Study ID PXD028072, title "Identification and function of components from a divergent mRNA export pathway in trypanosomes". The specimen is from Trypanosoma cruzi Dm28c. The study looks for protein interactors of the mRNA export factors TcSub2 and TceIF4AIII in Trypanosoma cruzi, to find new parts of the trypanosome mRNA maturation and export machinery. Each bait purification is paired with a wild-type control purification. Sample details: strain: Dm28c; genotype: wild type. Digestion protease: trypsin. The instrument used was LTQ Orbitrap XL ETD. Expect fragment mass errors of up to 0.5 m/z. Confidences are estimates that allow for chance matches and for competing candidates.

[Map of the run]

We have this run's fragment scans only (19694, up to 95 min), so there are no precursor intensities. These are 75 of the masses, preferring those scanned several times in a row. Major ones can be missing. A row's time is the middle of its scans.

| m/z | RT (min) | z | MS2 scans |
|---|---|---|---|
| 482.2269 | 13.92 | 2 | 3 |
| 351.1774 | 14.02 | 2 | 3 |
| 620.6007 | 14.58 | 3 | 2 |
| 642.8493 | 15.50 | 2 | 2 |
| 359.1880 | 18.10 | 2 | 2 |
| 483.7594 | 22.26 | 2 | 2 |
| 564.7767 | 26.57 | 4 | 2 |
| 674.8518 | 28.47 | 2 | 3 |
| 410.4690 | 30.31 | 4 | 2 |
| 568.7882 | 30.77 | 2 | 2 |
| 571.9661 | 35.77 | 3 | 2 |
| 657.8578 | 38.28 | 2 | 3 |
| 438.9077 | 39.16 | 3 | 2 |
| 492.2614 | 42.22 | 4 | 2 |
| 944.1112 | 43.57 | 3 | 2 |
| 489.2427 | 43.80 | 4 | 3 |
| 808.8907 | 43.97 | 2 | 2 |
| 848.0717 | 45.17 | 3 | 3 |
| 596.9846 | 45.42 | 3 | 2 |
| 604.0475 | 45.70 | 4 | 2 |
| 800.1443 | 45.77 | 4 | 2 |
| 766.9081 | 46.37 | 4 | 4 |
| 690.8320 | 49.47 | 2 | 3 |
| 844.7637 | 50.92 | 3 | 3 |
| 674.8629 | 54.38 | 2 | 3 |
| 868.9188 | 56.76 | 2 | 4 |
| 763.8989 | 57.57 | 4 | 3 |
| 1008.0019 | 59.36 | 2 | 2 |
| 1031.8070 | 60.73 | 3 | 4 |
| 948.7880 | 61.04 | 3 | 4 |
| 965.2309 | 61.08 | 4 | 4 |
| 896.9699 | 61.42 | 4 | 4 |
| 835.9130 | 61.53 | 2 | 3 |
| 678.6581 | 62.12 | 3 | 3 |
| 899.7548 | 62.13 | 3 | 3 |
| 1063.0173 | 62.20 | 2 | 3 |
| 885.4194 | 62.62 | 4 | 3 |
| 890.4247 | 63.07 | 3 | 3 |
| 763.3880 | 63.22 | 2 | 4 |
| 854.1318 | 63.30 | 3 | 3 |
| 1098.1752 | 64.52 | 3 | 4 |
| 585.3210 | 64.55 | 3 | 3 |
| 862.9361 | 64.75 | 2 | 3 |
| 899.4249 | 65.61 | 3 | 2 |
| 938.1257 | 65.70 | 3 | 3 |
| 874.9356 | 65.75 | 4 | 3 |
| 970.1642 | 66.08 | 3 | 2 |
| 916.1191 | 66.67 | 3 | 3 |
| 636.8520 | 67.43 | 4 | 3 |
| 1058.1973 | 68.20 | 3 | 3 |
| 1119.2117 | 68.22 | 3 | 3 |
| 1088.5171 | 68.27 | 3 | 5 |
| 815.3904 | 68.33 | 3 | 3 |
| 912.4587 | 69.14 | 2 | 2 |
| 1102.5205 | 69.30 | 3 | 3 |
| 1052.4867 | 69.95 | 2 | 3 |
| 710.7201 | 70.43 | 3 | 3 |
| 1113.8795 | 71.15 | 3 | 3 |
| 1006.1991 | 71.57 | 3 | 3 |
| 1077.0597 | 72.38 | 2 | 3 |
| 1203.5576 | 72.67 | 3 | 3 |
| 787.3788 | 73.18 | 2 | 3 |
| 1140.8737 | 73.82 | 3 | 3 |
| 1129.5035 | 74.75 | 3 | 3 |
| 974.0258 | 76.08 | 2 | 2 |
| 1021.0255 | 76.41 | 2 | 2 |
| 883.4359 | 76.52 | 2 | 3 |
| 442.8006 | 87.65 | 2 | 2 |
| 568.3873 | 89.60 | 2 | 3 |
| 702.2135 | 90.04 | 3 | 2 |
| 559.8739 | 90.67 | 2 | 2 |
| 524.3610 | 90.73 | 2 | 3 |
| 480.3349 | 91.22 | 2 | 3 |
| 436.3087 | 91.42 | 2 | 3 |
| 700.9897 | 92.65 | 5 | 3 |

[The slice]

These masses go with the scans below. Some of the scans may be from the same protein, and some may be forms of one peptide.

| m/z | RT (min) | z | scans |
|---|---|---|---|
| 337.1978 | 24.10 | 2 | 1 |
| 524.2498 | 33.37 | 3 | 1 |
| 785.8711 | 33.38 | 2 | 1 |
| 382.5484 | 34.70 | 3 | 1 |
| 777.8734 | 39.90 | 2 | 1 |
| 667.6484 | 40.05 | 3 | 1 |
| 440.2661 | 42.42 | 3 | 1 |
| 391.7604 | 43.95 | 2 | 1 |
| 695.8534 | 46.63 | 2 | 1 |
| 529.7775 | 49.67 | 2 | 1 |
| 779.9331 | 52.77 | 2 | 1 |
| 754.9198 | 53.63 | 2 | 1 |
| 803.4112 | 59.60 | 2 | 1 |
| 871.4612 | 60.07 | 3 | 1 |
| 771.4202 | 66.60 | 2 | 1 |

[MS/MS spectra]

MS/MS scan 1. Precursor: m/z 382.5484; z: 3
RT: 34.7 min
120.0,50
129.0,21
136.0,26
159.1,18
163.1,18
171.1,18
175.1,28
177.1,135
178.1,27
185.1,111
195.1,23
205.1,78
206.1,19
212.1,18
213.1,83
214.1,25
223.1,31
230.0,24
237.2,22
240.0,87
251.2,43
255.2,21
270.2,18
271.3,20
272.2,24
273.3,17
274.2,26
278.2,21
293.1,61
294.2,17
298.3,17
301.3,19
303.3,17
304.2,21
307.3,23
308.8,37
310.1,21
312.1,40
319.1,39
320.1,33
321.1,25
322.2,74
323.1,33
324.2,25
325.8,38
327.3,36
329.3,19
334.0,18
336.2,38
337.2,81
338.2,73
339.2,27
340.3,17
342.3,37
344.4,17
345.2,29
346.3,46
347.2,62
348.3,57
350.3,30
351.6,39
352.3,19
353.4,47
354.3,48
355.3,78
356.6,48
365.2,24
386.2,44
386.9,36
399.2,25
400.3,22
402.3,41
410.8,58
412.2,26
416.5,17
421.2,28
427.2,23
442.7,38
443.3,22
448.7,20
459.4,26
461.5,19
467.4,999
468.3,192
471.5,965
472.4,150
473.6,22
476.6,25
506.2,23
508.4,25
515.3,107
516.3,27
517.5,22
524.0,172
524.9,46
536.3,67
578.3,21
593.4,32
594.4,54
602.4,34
Peptide call: unidentified

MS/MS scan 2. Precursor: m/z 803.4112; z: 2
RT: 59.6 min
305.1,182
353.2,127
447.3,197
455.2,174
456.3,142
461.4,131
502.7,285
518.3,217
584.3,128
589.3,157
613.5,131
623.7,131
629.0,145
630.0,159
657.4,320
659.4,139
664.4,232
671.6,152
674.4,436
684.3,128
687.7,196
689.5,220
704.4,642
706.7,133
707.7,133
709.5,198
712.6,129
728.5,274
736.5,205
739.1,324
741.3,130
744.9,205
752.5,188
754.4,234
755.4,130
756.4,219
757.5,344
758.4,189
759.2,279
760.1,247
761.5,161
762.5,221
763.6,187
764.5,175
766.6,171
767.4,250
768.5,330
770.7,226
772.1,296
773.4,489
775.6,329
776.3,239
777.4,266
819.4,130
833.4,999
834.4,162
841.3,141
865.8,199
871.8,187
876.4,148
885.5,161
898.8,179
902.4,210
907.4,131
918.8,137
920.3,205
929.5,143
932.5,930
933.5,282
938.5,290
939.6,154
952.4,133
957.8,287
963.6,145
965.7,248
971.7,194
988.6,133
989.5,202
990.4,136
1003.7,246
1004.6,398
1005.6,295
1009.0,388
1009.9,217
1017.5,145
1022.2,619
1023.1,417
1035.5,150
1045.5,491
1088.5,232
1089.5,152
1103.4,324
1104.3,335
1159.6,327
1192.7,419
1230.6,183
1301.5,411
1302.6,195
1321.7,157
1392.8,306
Peptide call: NVAEFLVEDAAAASAK [near certain, 99%]
What each peak is: 305.1 (y3), 447.3 (y5), 518.3 (y6), 589.3 (y7), 657.4 (b6-NH3), 674.4 (b6), 704.4 (y8), 756.4 (b7-NH3), 773.4 (b7), 833.4 (y9), 834.4 (y9 iso1), 902.4 (b8), 932.5 (y10), 933.5 (y10 iso1), 1017.5 (b9), 1045.5 (y11), 1088.5 (b10), 1089.5 (b10 iso1), 1159.6 (b11), 1192.7 (y12), 1230.6 (b12), 1301.5 (b13), 1302.6 (b13 iso1), 1321.7 (y13), 1392.8 (y14)

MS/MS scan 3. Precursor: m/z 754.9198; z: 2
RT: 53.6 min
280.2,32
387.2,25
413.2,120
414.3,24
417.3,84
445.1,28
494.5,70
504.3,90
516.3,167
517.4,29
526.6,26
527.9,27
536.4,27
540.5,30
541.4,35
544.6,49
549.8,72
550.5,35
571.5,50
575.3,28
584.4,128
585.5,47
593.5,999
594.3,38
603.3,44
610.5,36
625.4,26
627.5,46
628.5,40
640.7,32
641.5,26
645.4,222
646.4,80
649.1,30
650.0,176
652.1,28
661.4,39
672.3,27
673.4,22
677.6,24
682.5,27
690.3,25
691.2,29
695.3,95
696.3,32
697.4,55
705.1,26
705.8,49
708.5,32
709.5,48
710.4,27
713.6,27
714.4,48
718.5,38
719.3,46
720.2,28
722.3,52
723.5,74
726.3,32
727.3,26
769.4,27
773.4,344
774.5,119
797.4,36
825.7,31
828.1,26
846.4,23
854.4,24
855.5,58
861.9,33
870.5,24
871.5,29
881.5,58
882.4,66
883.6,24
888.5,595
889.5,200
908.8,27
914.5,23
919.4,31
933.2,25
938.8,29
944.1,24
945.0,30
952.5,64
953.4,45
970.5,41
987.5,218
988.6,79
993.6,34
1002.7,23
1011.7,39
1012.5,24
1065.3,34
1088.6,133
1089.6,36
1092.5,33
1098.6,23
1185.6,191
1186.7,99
Peptide call: [Gln->pyro-Glu]-QVLPTVDKEVIER [near certain, 99%]
What each peak is: 417.3 (y3), 504.3 (b5-H2O), 516.3 (y4), 517.4 (y4 iso1), 584.4 (y10-H2O++), 593.5 (y10++), 645.4 (y5), 646.4 (y5 iso1), 650.0 (y11++), 719.3 (b7-NH3), 720.2 (b7-NH3 iso1), 773.4 (y6), 774.5 (y6 iso1), 846.4 (b8-H2O), 870.5 (y7-H2O), 888.5 (y7), 889.5 (y7 iso1), 970.5 (y8-NH3), 987.5 (y8), 988.6 (y8 iso1), 993.6 (b9), 1088.6 (y9), 1089.6 (y9 iso1), 1092.5 (b10), 1185.6 (y10), 1186.7 (y10 iso1)

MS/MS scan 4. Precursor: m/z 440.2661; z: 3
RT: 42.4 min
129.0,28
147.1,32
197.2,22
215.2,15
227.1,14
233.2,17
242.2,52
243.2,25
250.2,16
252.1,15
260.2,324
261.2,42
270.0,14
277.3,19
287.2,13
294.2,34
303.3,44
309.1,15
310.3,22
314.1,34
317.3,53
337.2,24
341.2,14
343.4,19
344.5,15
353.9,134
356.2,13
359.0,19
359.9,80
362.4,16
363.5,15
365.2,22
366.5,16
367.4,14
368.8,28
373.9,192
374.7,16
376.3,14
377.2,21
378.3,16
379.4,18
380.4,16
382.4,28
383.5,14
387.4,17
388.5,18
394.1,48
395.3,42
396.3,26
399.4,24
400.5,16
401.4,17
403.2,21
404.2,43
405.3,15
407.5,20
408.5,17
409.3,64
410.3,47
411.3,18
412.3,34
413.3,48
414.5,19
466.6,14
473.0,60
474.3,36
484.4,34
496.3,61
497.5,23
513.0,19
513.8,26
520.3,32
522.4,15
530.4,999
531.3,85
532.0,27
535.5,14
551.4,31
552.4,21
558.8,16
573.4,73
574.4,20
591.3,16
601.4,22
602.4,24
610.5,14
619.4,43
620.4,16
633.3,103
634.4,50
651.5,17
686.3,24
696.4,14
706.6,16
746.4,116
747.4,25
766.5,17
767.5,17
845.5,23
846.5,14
Peptide call: HRPEIIVVDLK [near certain, 99%]
What each peak is: 147.1 (y1), 242.2 (y2-H2O), 260.2 (y2), 294.2 (b2), 317.3 (b5++), 353.9 (b9+++), 373.9 (b6++), 474.3 (y4), 520.3 (b4), 530.4 (b9++), 573.4 (y5), 574.4 (y5 iso1), 633.3 (b5), 634.4 (b5 iso1), 746.4 (b6), 747.4 (b6 iso1), 845.5 (b7), 846.5 (b7 iso1)

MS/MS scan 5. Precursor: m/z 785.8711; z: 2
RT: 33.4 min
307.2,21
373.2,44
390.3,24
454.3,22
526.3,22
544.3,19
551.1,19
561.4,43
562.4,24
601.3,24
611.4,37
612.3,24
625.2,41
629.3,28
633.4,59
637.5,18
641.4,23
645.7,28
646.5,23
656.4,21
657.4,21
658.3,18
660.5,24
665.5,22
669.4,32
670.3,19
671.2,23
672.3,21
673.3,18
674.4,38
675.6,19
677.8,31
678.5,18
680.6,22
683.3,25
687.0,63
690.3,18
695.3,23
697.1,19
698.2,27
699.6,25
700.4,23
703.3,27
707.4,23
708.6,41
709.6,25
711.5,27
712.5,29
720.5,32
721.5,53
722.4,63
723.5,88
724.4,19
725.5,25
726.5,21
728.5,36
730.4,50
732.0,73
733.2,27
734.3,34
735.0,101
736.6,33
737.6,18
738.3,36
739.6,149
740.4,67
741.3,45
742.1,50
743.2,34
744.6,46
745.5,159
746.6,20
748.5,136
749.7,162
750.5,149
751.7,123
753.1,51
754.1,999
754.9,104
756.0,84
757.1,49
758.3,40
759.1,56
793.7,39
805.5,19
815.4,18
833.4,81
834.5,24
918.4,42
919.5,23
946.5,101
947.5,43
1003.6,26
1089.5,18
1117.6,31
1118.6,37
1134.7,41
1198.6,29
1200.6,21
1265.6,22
Peptide call: SERPYTVLGNM[Oxidation]C[Carbamidomethyl]K [very likely, 90%]
What each peak is: 307.2 (y2), 373.2 (b3), 454.3 (y3), 625.2 (y5), 633.4 (b5), 734.3 (b6), 738.3 (y6), 833.4 (b7), 834.5 (b7 iso1), 946.5 (b8), 947.5 (b8 iso1), 1003.6 (b9), 1117.6 (b10), 1198.6 (y10)

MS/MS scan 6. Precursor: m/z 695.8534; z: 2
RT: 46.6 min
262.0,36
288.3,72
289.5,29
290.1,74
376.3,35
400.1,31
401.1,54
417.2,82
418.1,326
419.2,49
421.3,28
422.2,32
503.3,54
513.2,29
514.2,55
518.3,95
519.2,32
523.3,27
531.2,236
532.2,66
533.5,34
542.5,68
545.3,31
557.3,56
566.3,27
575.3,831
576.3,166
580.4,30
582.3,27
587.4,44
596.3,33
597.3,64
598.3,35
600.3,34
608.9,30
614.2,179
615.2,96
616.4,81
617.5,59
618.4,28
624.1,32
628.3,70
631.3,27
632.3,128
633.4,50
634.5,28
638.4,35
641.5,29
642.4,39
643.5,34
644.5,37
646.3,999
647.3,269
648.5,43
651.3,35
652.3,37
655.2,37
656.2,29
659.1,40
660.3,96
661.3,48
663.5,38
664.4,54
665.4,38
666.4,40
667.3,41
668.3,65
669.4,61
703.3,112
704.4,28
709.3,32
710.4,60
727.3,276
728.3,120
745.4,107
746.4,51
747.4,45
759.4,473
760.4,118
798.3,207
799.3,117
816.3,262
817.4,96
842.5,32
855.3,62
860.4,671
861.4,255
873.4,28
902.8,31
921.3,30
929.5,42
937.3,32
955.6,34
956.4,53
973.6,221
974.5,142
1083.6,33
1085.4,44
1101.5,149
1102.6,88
Peptide call: C[Carbamidomethyl]EQLTIAGTEIR [near certain, 99%]
What each peak is: 262.0 (a2), 288.3 (y2), 290.1 (b2), 401.1 (b3-NH3), 417.2 (y3), 418.1 (b3), 419.2 (b3 iso1), 503.3 (a4), 513.2 (b4-H2O), 514.2 (b4-NH3), 518.3 (y4), 519.2 (y4 iso1), 531.2 (b4), 532.2 (b4 iso1), 557.3 (y5-H2O), 575.3 (y5), 576.3 (y5 iso1), 614.2 (b5-H2O), 628.3 (y6-H2O), 632.3 (b5), 633.4 (b5 iso1), 646.3 (y6), 647.3 (y6 iso1), 727.3 (b6-H2O), 745.4 (b6), 746.4 (b6 iso1), 759.4 (y7), 760.4 (y7 iso1), 798.3 (b7-H2O), 816.3 (b7), 817.4 (b7 iso1), 842.5 (y8-H2O), 855.3 (b8-H2O), 860.4 (y8), 861.4 (y8 iso1), 873.4 (b8), 955.6 (y9-H2O), 973.6 (y9), 1083.6 (y10-H2O), 1085.4 (b10-H2O), 1101.5 (y10), 1102.6 (y10 iso1)

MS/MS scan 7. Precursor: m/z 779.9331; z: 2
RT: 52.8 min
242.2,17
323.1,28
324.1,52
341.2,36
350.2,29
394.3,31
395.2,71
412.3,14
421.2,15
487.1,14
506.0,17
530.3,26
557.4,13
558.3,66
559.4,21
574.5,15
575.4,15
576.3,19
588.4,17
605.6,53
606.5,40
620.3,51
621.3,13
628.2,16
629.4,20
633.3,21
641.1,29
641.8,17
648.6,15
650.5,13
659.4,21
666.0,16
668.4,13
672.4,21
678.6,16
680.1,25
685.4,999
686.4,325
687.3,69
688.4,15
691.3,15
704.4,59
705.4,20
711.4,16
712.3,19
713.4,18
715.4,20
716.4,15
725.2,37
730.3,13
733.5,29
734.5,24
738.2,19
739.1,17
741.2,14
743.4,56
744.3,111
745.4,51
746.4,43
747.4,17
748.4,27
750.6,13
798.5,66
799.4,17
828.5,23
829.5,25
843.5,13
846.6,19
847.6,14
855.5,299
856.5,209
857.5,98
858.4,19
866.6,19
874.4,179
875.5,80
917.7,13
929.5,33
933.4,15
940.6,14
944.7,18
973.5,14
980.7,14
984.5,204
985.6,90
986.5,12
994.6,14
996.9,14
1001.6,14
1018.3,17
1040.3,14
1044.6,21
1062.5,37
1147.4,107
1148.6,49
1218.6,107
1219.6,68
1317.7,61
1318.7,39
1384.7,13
Peptide call: QLVAYEGIPTNVVR [near certain, 99%]
What each peak is: 323.1 (b3-H2O), 324.1 (b3-NH3), 341.2 (b3), 394.3 (b4-H2O), 395.2 (b4-NH3), 558.3 (b5-NH3), 559.4 (b5-NH3 iso1), 659.4 (y12++), 685.4 (y6), 686.4 (y6 iso1), 704.4 (b6), 705.4 (b6 iso1), 743.4 (b7-H2O), 744.3 (b7-NH3), 745.4 (b7-NH3 iso1), 798.5 (y7), 799.4 (y7 iso1), 855.5 (y8), 874.4 (b8), 875.5 (b8 iso1), 984.5 (y9), 985.6 (y9 iso1), 1044.6 (a10), 1147.4 (y10), 1148.6 (y10 iso1), 1218.6 (y11), 1219.6 (y11 iso1), 1317.7 (y12), 1318.7 (y12 iso1)

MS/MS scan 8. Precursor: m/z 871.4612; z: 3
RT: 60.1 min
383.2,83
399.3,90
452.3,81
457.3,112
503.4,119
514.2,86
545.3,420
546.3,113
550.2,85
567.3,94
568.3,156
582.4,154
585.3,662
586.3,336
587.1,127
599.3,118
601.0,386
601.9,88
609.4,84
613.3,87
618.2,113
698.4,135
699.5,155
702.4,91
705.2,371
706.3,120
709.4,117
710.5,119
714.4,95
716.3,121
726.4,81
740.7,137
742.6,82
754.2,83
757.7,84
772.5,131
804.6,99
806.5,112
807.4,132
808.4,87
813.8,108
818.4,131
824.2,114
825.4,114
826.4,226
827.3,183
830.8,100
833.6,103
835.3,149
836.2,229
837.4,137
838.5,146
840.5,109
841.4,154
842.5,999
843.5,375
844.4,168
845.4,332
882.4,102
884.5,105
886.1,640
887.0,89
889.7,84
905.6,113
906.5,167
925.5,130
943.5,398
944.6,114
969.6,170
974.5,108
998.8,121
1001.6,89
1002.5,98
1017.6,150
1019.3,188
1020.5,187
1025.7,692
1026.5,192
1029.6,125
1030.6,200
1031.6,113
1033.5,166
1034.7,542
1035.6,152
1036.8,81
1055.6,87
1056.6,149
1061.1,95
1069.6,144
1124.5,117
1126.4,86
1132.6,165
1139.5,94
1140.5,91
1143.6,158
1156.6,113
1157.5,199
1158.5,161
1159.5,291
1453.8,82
Peptide call: [Acetyl]-MLAVNKPMAATQEEITPTVPVTTK [very likely, 90%]
What each peak is: 457.3 (b4), 545.3 (y5), 546.3 (y5 iso1), 699.5 (b6), 705.2 (b13-H2O++), 714.4 (b13++), 772.5 (y14++), 842.5 (y8), 886.1 (b16++), 925.5 (y9-H2O or b17-H2O++), 943.5 (y9), 944.6 (y9 iso1), 1025.7 (b19-H2O++), 1034.7 (b19++), 1056.6 (y10), 1069.6 (b10 or y20-H2O++), 1132.6 (b21++)

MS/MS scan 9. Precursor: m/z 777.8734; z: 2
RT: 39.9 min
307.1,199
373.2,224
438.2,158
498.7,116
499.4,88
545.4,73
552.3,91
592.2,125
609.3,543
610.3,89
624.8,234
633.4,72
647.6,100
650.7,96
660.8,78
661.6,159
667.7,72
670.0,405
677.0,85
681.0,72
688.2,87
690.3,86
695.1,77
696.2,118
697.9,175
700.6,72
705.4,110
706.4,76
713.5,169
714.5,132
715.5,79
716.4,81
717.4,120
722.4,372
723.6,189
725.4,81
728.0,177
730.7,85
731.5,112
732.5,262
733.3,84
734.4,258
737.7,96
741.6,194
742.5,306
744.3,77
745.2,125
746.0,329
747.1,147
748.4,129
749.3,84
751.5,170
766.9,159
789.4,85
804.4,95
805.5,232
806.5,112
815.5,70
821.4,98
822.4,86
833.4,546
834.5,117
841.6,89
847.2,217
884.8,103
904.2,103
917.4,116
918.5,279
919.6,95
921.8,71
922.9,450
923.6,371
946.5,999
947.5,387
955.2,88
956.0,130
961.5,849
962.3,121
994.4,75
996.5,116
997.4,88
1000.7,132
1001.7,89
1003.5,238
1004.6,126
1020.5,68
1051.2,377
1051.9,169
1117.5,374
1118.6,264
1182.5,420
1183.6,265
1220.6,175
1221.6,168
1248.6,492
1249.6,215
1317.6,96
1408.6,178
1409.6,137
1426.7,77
Compared with scan 5, this peptide measures about 16.00 Da lighter. The peaks in common include that scan's b3, b5, b6, b7, b8, b9, b10 and y2. Moved by the same mass: that scan's y3 to 438.2, y5 to 609.3, y6 to 722.4, y10 to 1182.5.
Peptide call: SERPYTVLGNMC[Carbamidomethyl]K [near certain, 99%]
What each peak is: 307.1 (y2), 373.2 (b3), 438.2 (y3), 552.3 (y4), 609.3 (y5), 610.3 (y5 iso1), 633.4 (b5), 660.8 (y11-H2O++), 670.0 (y11++), 716.4 (b6-H2O), 722.4 (y6), 723.6 (y6 iso1), 734.4 (b6), 804.4 (y7-NH3), 815.5 (b7-H2O), 821.4 (y7), 833.4 (b7), 834.5 (b7 iso1), 918.5 (a8), 946.5 (b8), 947.5 (b8 iso1), 1003.5 (b9), 1004.6 (b9 iso1), 1117.5 (b10), 1118.6 (b10 iso1), 1182.5 (y10), 1183.6 (y10 iso1), 1248.6 (b11), 1249.6 (b11 iso1), 1408.6 (b12), 1409.6 (b12 iso1)

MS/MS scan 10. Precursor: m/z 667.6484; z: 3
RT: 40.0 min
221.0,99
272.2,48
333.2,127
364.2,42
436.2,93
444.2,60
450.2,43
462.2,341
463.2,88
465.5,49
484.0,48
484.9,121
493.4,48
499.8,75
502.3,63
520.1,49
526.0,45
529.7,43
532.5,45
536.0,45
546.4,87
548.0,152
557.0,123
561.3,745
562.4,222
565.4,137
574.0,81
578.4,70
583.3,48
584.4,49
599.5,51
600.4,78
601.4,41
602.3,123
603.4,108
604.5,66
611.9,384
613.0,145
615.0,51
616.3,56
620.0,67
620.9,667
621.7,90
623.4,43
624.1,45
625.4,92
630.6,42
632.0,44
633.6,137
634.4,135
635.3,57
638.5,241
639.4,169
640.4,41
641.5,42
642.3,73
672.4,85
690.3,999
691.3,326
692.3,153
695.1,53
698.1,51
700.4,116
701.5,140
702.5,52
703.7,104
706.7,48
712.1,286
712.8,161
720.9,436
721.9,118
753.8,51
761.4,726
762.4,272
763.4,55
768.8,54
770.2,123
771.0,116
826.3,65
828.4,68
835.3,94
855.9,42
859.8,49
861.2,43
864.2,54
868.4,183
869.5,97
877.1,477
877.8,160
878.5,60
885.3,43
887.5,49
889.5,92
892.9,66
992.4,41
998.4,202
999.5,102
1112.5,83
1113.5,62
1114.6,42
Peptide call: unknown

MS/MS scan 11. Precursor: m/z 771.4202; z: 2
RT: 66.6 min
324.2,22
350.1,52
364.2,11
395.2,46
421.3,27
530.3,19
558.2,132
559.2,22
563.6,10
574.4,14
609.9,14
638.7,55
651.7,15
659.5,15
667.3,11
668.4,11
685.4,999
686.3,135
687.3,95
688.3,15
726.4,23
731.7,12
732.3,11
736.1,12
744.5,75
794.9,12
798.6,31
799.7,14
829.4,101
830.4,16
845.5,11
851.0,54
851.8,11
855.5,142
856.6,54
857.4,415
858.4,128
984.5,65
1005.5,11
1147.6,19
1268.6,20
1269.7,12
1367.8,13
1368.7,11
Compared with scan 7, the neutral mass is about 17.03 Da lighter. Shared peaks include scan 7's y6, y7, y8 and y9. Moved by the same mass: scan 7's b3 to 324.2, b6 to 687.3, b8 to 857.4.
Peptide call: [Gln->pyro-Glu]-QLVAYEGIPTNVVR [near certain, 99%]
What each peak is: 324.2 (b3), 395.2 (b4), 558.2 (b5), 559.2 (b5 iso1), 685.4 (y6), 686.3 (y6 iso1), 687.3 (b6), 688.3 (b6 iso1), 726.4 (b7-H2O), 744.5 (b7), 798.6 (y7), 799.7 (y7 iso1), 829.4 (a8), 855.5 (y8), 856.6 (y8 iso1), 857.4 (b8), 858.4 (b8 iso1), 984.5 (y9)

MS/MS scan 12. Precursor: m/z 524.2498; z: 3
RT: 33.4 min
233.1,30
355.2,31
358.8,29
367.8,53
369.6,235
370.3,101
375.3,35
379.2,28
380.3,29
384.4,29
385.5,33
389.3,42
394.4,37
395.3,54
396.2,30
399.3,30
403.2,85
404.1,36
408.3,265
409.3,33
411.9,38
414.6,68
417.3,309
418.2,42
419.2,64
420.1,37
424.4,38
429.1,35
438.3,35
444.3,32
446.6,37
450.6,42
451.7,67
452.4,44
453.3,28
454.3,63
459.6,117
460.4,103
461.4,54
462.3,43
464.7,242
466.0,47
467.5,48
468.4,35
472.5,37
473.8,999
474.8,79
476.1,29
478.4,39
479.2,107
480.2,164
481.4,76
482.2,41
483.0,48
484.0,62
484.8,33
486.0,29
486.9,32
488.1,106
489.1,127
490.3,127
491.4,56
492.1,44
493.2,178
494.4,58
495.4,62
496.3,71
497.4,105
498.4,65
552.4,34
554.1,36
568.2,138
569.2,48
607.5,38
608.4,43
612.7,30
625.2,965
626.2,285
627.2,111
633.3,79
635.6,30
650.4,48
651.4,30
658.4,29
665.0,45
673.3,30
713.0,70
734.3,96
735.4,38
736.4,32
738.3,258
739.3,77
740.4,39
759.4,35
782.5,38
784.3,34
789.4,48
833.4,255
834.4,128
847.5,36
Same neutral mass as scan 5, in a different charge state and at about the same time. Recurring here: scan 5's b5, b6, b7, y5 and y6.
Peptide call: SERPYTVLGNM[Oxidation]C[Carbamidomethyl]K [near certain, 99%]
What each peak is: 369.6 (y6++), 408.3 (b7-H2O++), 417.3 (b7++), 464.7 (b8-H2O++), 473.8 (b8++), 493.2 (b9-H2O++), 568.2 (y4), 569.2 (y4 iso1), 625.2 (y5), 626.2 (y5 iso1), 633.3 (b5), 734.3 (b6), 735.4 (b6 iso1), 738.3 (y6), 739.3 (y6 iso1), 833.4 (b7), 834.4 (b7 iso1)

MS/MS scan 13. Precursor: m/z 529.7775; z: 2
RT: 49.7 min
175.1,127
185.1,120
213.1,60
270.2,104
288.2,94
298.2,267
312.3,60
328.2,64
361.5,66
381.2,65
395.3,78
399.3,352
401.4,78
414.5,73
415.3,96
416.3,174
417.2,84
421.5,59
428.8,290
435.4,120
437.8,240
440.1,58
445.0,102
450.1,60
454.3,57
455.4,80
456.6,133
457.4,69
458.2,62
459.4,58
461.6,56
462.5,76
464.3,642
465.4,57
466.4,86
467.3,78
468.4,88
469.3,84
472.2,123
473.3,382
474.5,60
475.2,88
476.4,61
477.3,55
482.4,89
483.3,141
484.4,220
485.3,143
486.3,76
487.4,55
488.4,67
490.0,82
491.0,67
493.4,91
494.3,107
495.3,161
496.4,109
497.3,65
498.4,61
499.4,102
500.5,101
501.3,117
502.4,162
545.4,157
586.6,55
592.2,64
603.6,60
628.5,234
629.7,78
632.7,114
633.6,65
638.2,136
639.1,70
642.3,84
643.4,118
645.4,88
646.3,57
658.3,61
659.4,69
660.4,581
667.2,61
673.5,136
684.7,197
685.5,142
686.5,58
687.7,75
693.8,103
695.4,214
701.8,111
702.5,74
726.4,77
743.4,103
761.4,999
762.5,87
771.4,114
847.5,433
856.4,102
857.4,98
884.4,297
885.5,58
Peptide call: [Acetyl]-AALTDEQIR [near certain, 99%]
What each peak is: 175.1 (y1), 185.1 (b2), 270.2 (a3 or y2-H2O), 288.2 (y2), 298.2 (b3), 399.3 (b4), 416.3 (y3), 437.8 (y7++), 464.3 (y8-H2O++), 473.3 (y8++), 545.4 (y4), 642.3 (y5-H2O), 643.4 (b6), 660.4 (y5), 743.4 (y6-H2O or a7), 761.4 (y6), 762.5 (y6 iso1), 771.4 (b7), 856.4 (y7-H2O or a8), 884.4 (b8), 885.5 (b8 iso1)

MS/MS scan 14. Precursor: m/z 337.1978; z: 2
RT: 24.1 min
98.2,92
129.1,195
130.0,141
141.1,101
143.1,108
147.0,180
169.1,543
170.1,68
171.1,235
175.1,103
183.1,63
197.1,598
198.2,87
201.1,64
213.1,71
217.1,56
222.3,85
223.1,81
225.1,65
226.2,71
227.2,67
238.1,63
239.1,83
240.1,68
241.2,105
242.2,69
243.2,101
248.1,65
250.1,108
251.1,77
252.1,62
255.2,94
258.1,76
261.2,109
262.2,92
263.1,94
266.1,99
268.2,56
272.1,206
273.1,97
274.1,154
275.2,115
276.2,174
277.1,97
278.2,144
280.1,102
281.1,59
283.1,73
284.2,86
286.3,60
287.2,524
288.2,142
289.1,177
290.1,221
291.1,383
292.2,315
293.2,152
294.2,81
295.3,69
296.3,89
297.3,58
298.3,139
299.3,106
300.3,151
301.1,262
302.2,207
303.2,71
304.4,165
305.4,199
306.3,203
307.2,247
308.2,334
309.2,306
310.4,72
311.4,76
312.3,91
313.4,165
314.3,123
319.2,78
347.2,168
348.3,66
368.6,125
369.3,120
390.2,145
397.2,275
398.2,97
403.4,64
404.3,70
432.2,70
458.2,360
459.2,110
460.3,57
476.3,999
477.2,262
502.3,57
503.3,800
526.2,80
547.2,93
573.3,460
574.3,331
Peptide call: not identified

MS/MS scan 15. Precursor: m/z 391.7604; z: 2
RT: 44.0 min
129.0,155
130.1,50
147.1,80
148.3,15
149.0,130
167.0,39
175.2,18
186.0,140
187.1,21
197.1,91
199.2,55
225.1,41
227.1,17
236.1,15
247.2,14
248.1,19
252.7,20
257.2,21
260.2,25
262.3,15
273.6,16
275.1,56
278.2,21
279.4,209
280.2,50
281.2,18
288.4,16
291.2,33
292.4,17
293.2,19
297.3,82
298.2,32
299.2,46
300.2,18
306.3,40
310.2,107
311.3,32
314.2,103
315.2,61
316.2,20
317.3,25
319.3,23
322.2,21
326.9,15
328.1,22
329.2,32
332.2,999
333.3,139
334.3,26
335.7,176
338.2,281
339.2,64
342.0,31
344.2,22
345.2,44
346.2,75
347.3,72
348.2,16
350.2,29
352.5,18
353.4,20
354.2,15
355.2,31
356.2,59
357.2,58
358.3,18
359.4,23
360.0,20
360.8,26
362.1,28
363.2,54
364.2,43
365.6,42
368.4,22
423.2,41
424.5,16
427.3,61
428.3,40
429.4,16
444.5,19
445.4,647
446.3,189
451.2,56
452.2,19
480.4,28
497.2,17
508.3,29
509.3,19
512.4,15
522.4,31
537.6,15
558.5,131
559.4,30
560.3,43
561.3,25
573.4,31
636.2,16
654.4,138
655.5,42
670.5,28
Peptide call: [Gln->pyro-Glu]-QLLLGKK [near certain, 98%]
What each peak is: 129.0 (y1-H2O), 147.1 (y1), 197.1 (a2), 225.1 (b2), 275.1 (y2), 310.2 (a3), 314.2 (y3-H2O), 332.2 (y3), 338.2 (b3), 445.4 (y4), 446.3 (y4 iso1), 508.3 (b5), 558.5 (y5), 559.4 (y5 iso1), 654.4 (y6-NH3), 655.5 (y6-NH3 iso1)

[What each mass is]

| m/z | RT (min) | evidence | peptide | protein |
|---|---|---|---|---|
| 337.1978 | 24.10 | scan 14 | no label | - |
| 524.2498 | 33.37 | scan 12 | SERPYTVLGNM[Oxidation]C[Carbamidomethyl]K | 60S ribosomal protein L13a (V5BAB2) |
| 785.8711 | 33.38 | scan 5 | SERPYTVLGNM[Oxidation]C[Carbamidomethyl]K | 60S ribosomal protein L13a (V5BAB2) |
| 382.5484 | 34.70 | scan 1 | no label | - |
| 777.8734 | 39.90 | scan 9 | SERPYTVLGNMC[Carbamidomethyl]K | 60S ribosomal protein L13a (V5BAB2) |
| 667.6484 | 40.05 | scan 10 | no label | - |
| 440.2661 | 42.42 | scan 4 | HRPEIIVVDLK | 60S ribosomal protein L13a (V5BAB2) |
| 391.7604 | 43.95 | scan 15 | [Gln->pyro-Glu]-QLLLGKK | 60S ribosomal protein L13a (V5BAB2) |
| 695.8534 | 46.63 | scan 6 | C[Carbamidomethyl]EQLTIAGTEIR | 60S ribosomal protein L13a (V5BAB2) |
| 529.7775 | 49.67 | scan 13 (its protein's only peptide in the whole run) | [Acetyl]-AALTDEQIR | Putative centrin-4 (A0A2V2X7F8) (rests on one peptide) |
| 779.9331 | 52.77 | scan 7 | QLVAYEGIPTNVVR | 60S ribosomal protein L13a (V5BAB2) |
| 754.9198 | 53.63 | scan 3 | [Gln->pyro-Glu]-QVLPTVDKEVIER | Polyadenylate-binding protein (V5BYR2) |
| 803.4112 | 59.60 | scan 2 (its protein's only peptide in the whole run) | NVAEFLVEDAAAASAK | Intraflagellar transport protein 140 (V5BBR4) (rests on one peptide) |
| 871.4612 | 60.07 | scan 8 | [Acetyl]-MLAVNKPMAATQEEITPTVPVTTK | Polyadenylate-binding protein (V5BYR2) |
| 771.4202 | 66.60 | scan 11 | [Gln->pyro-Glu]-QLVAYEGIPTNVVR | 60S ribosomal protein L13a (V5BAB2) |

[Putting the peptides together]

- Scans 3 and 8: 2 peptides of Polyadenylate-binding protein (TCDM_01672, V5BYR2). These scans cover residues 1-24 and 218-230 of its 566 residues.
- Scans 4, 5, 6, 7, 9, 11, 12 and 15: 5 peptides of 60S ribosomal protein L13a (TCDM_07328, V5BAB2). These scans cover residues 80-90, 104-110, 116-127, 179-192 and 210-222 of its 282 residues.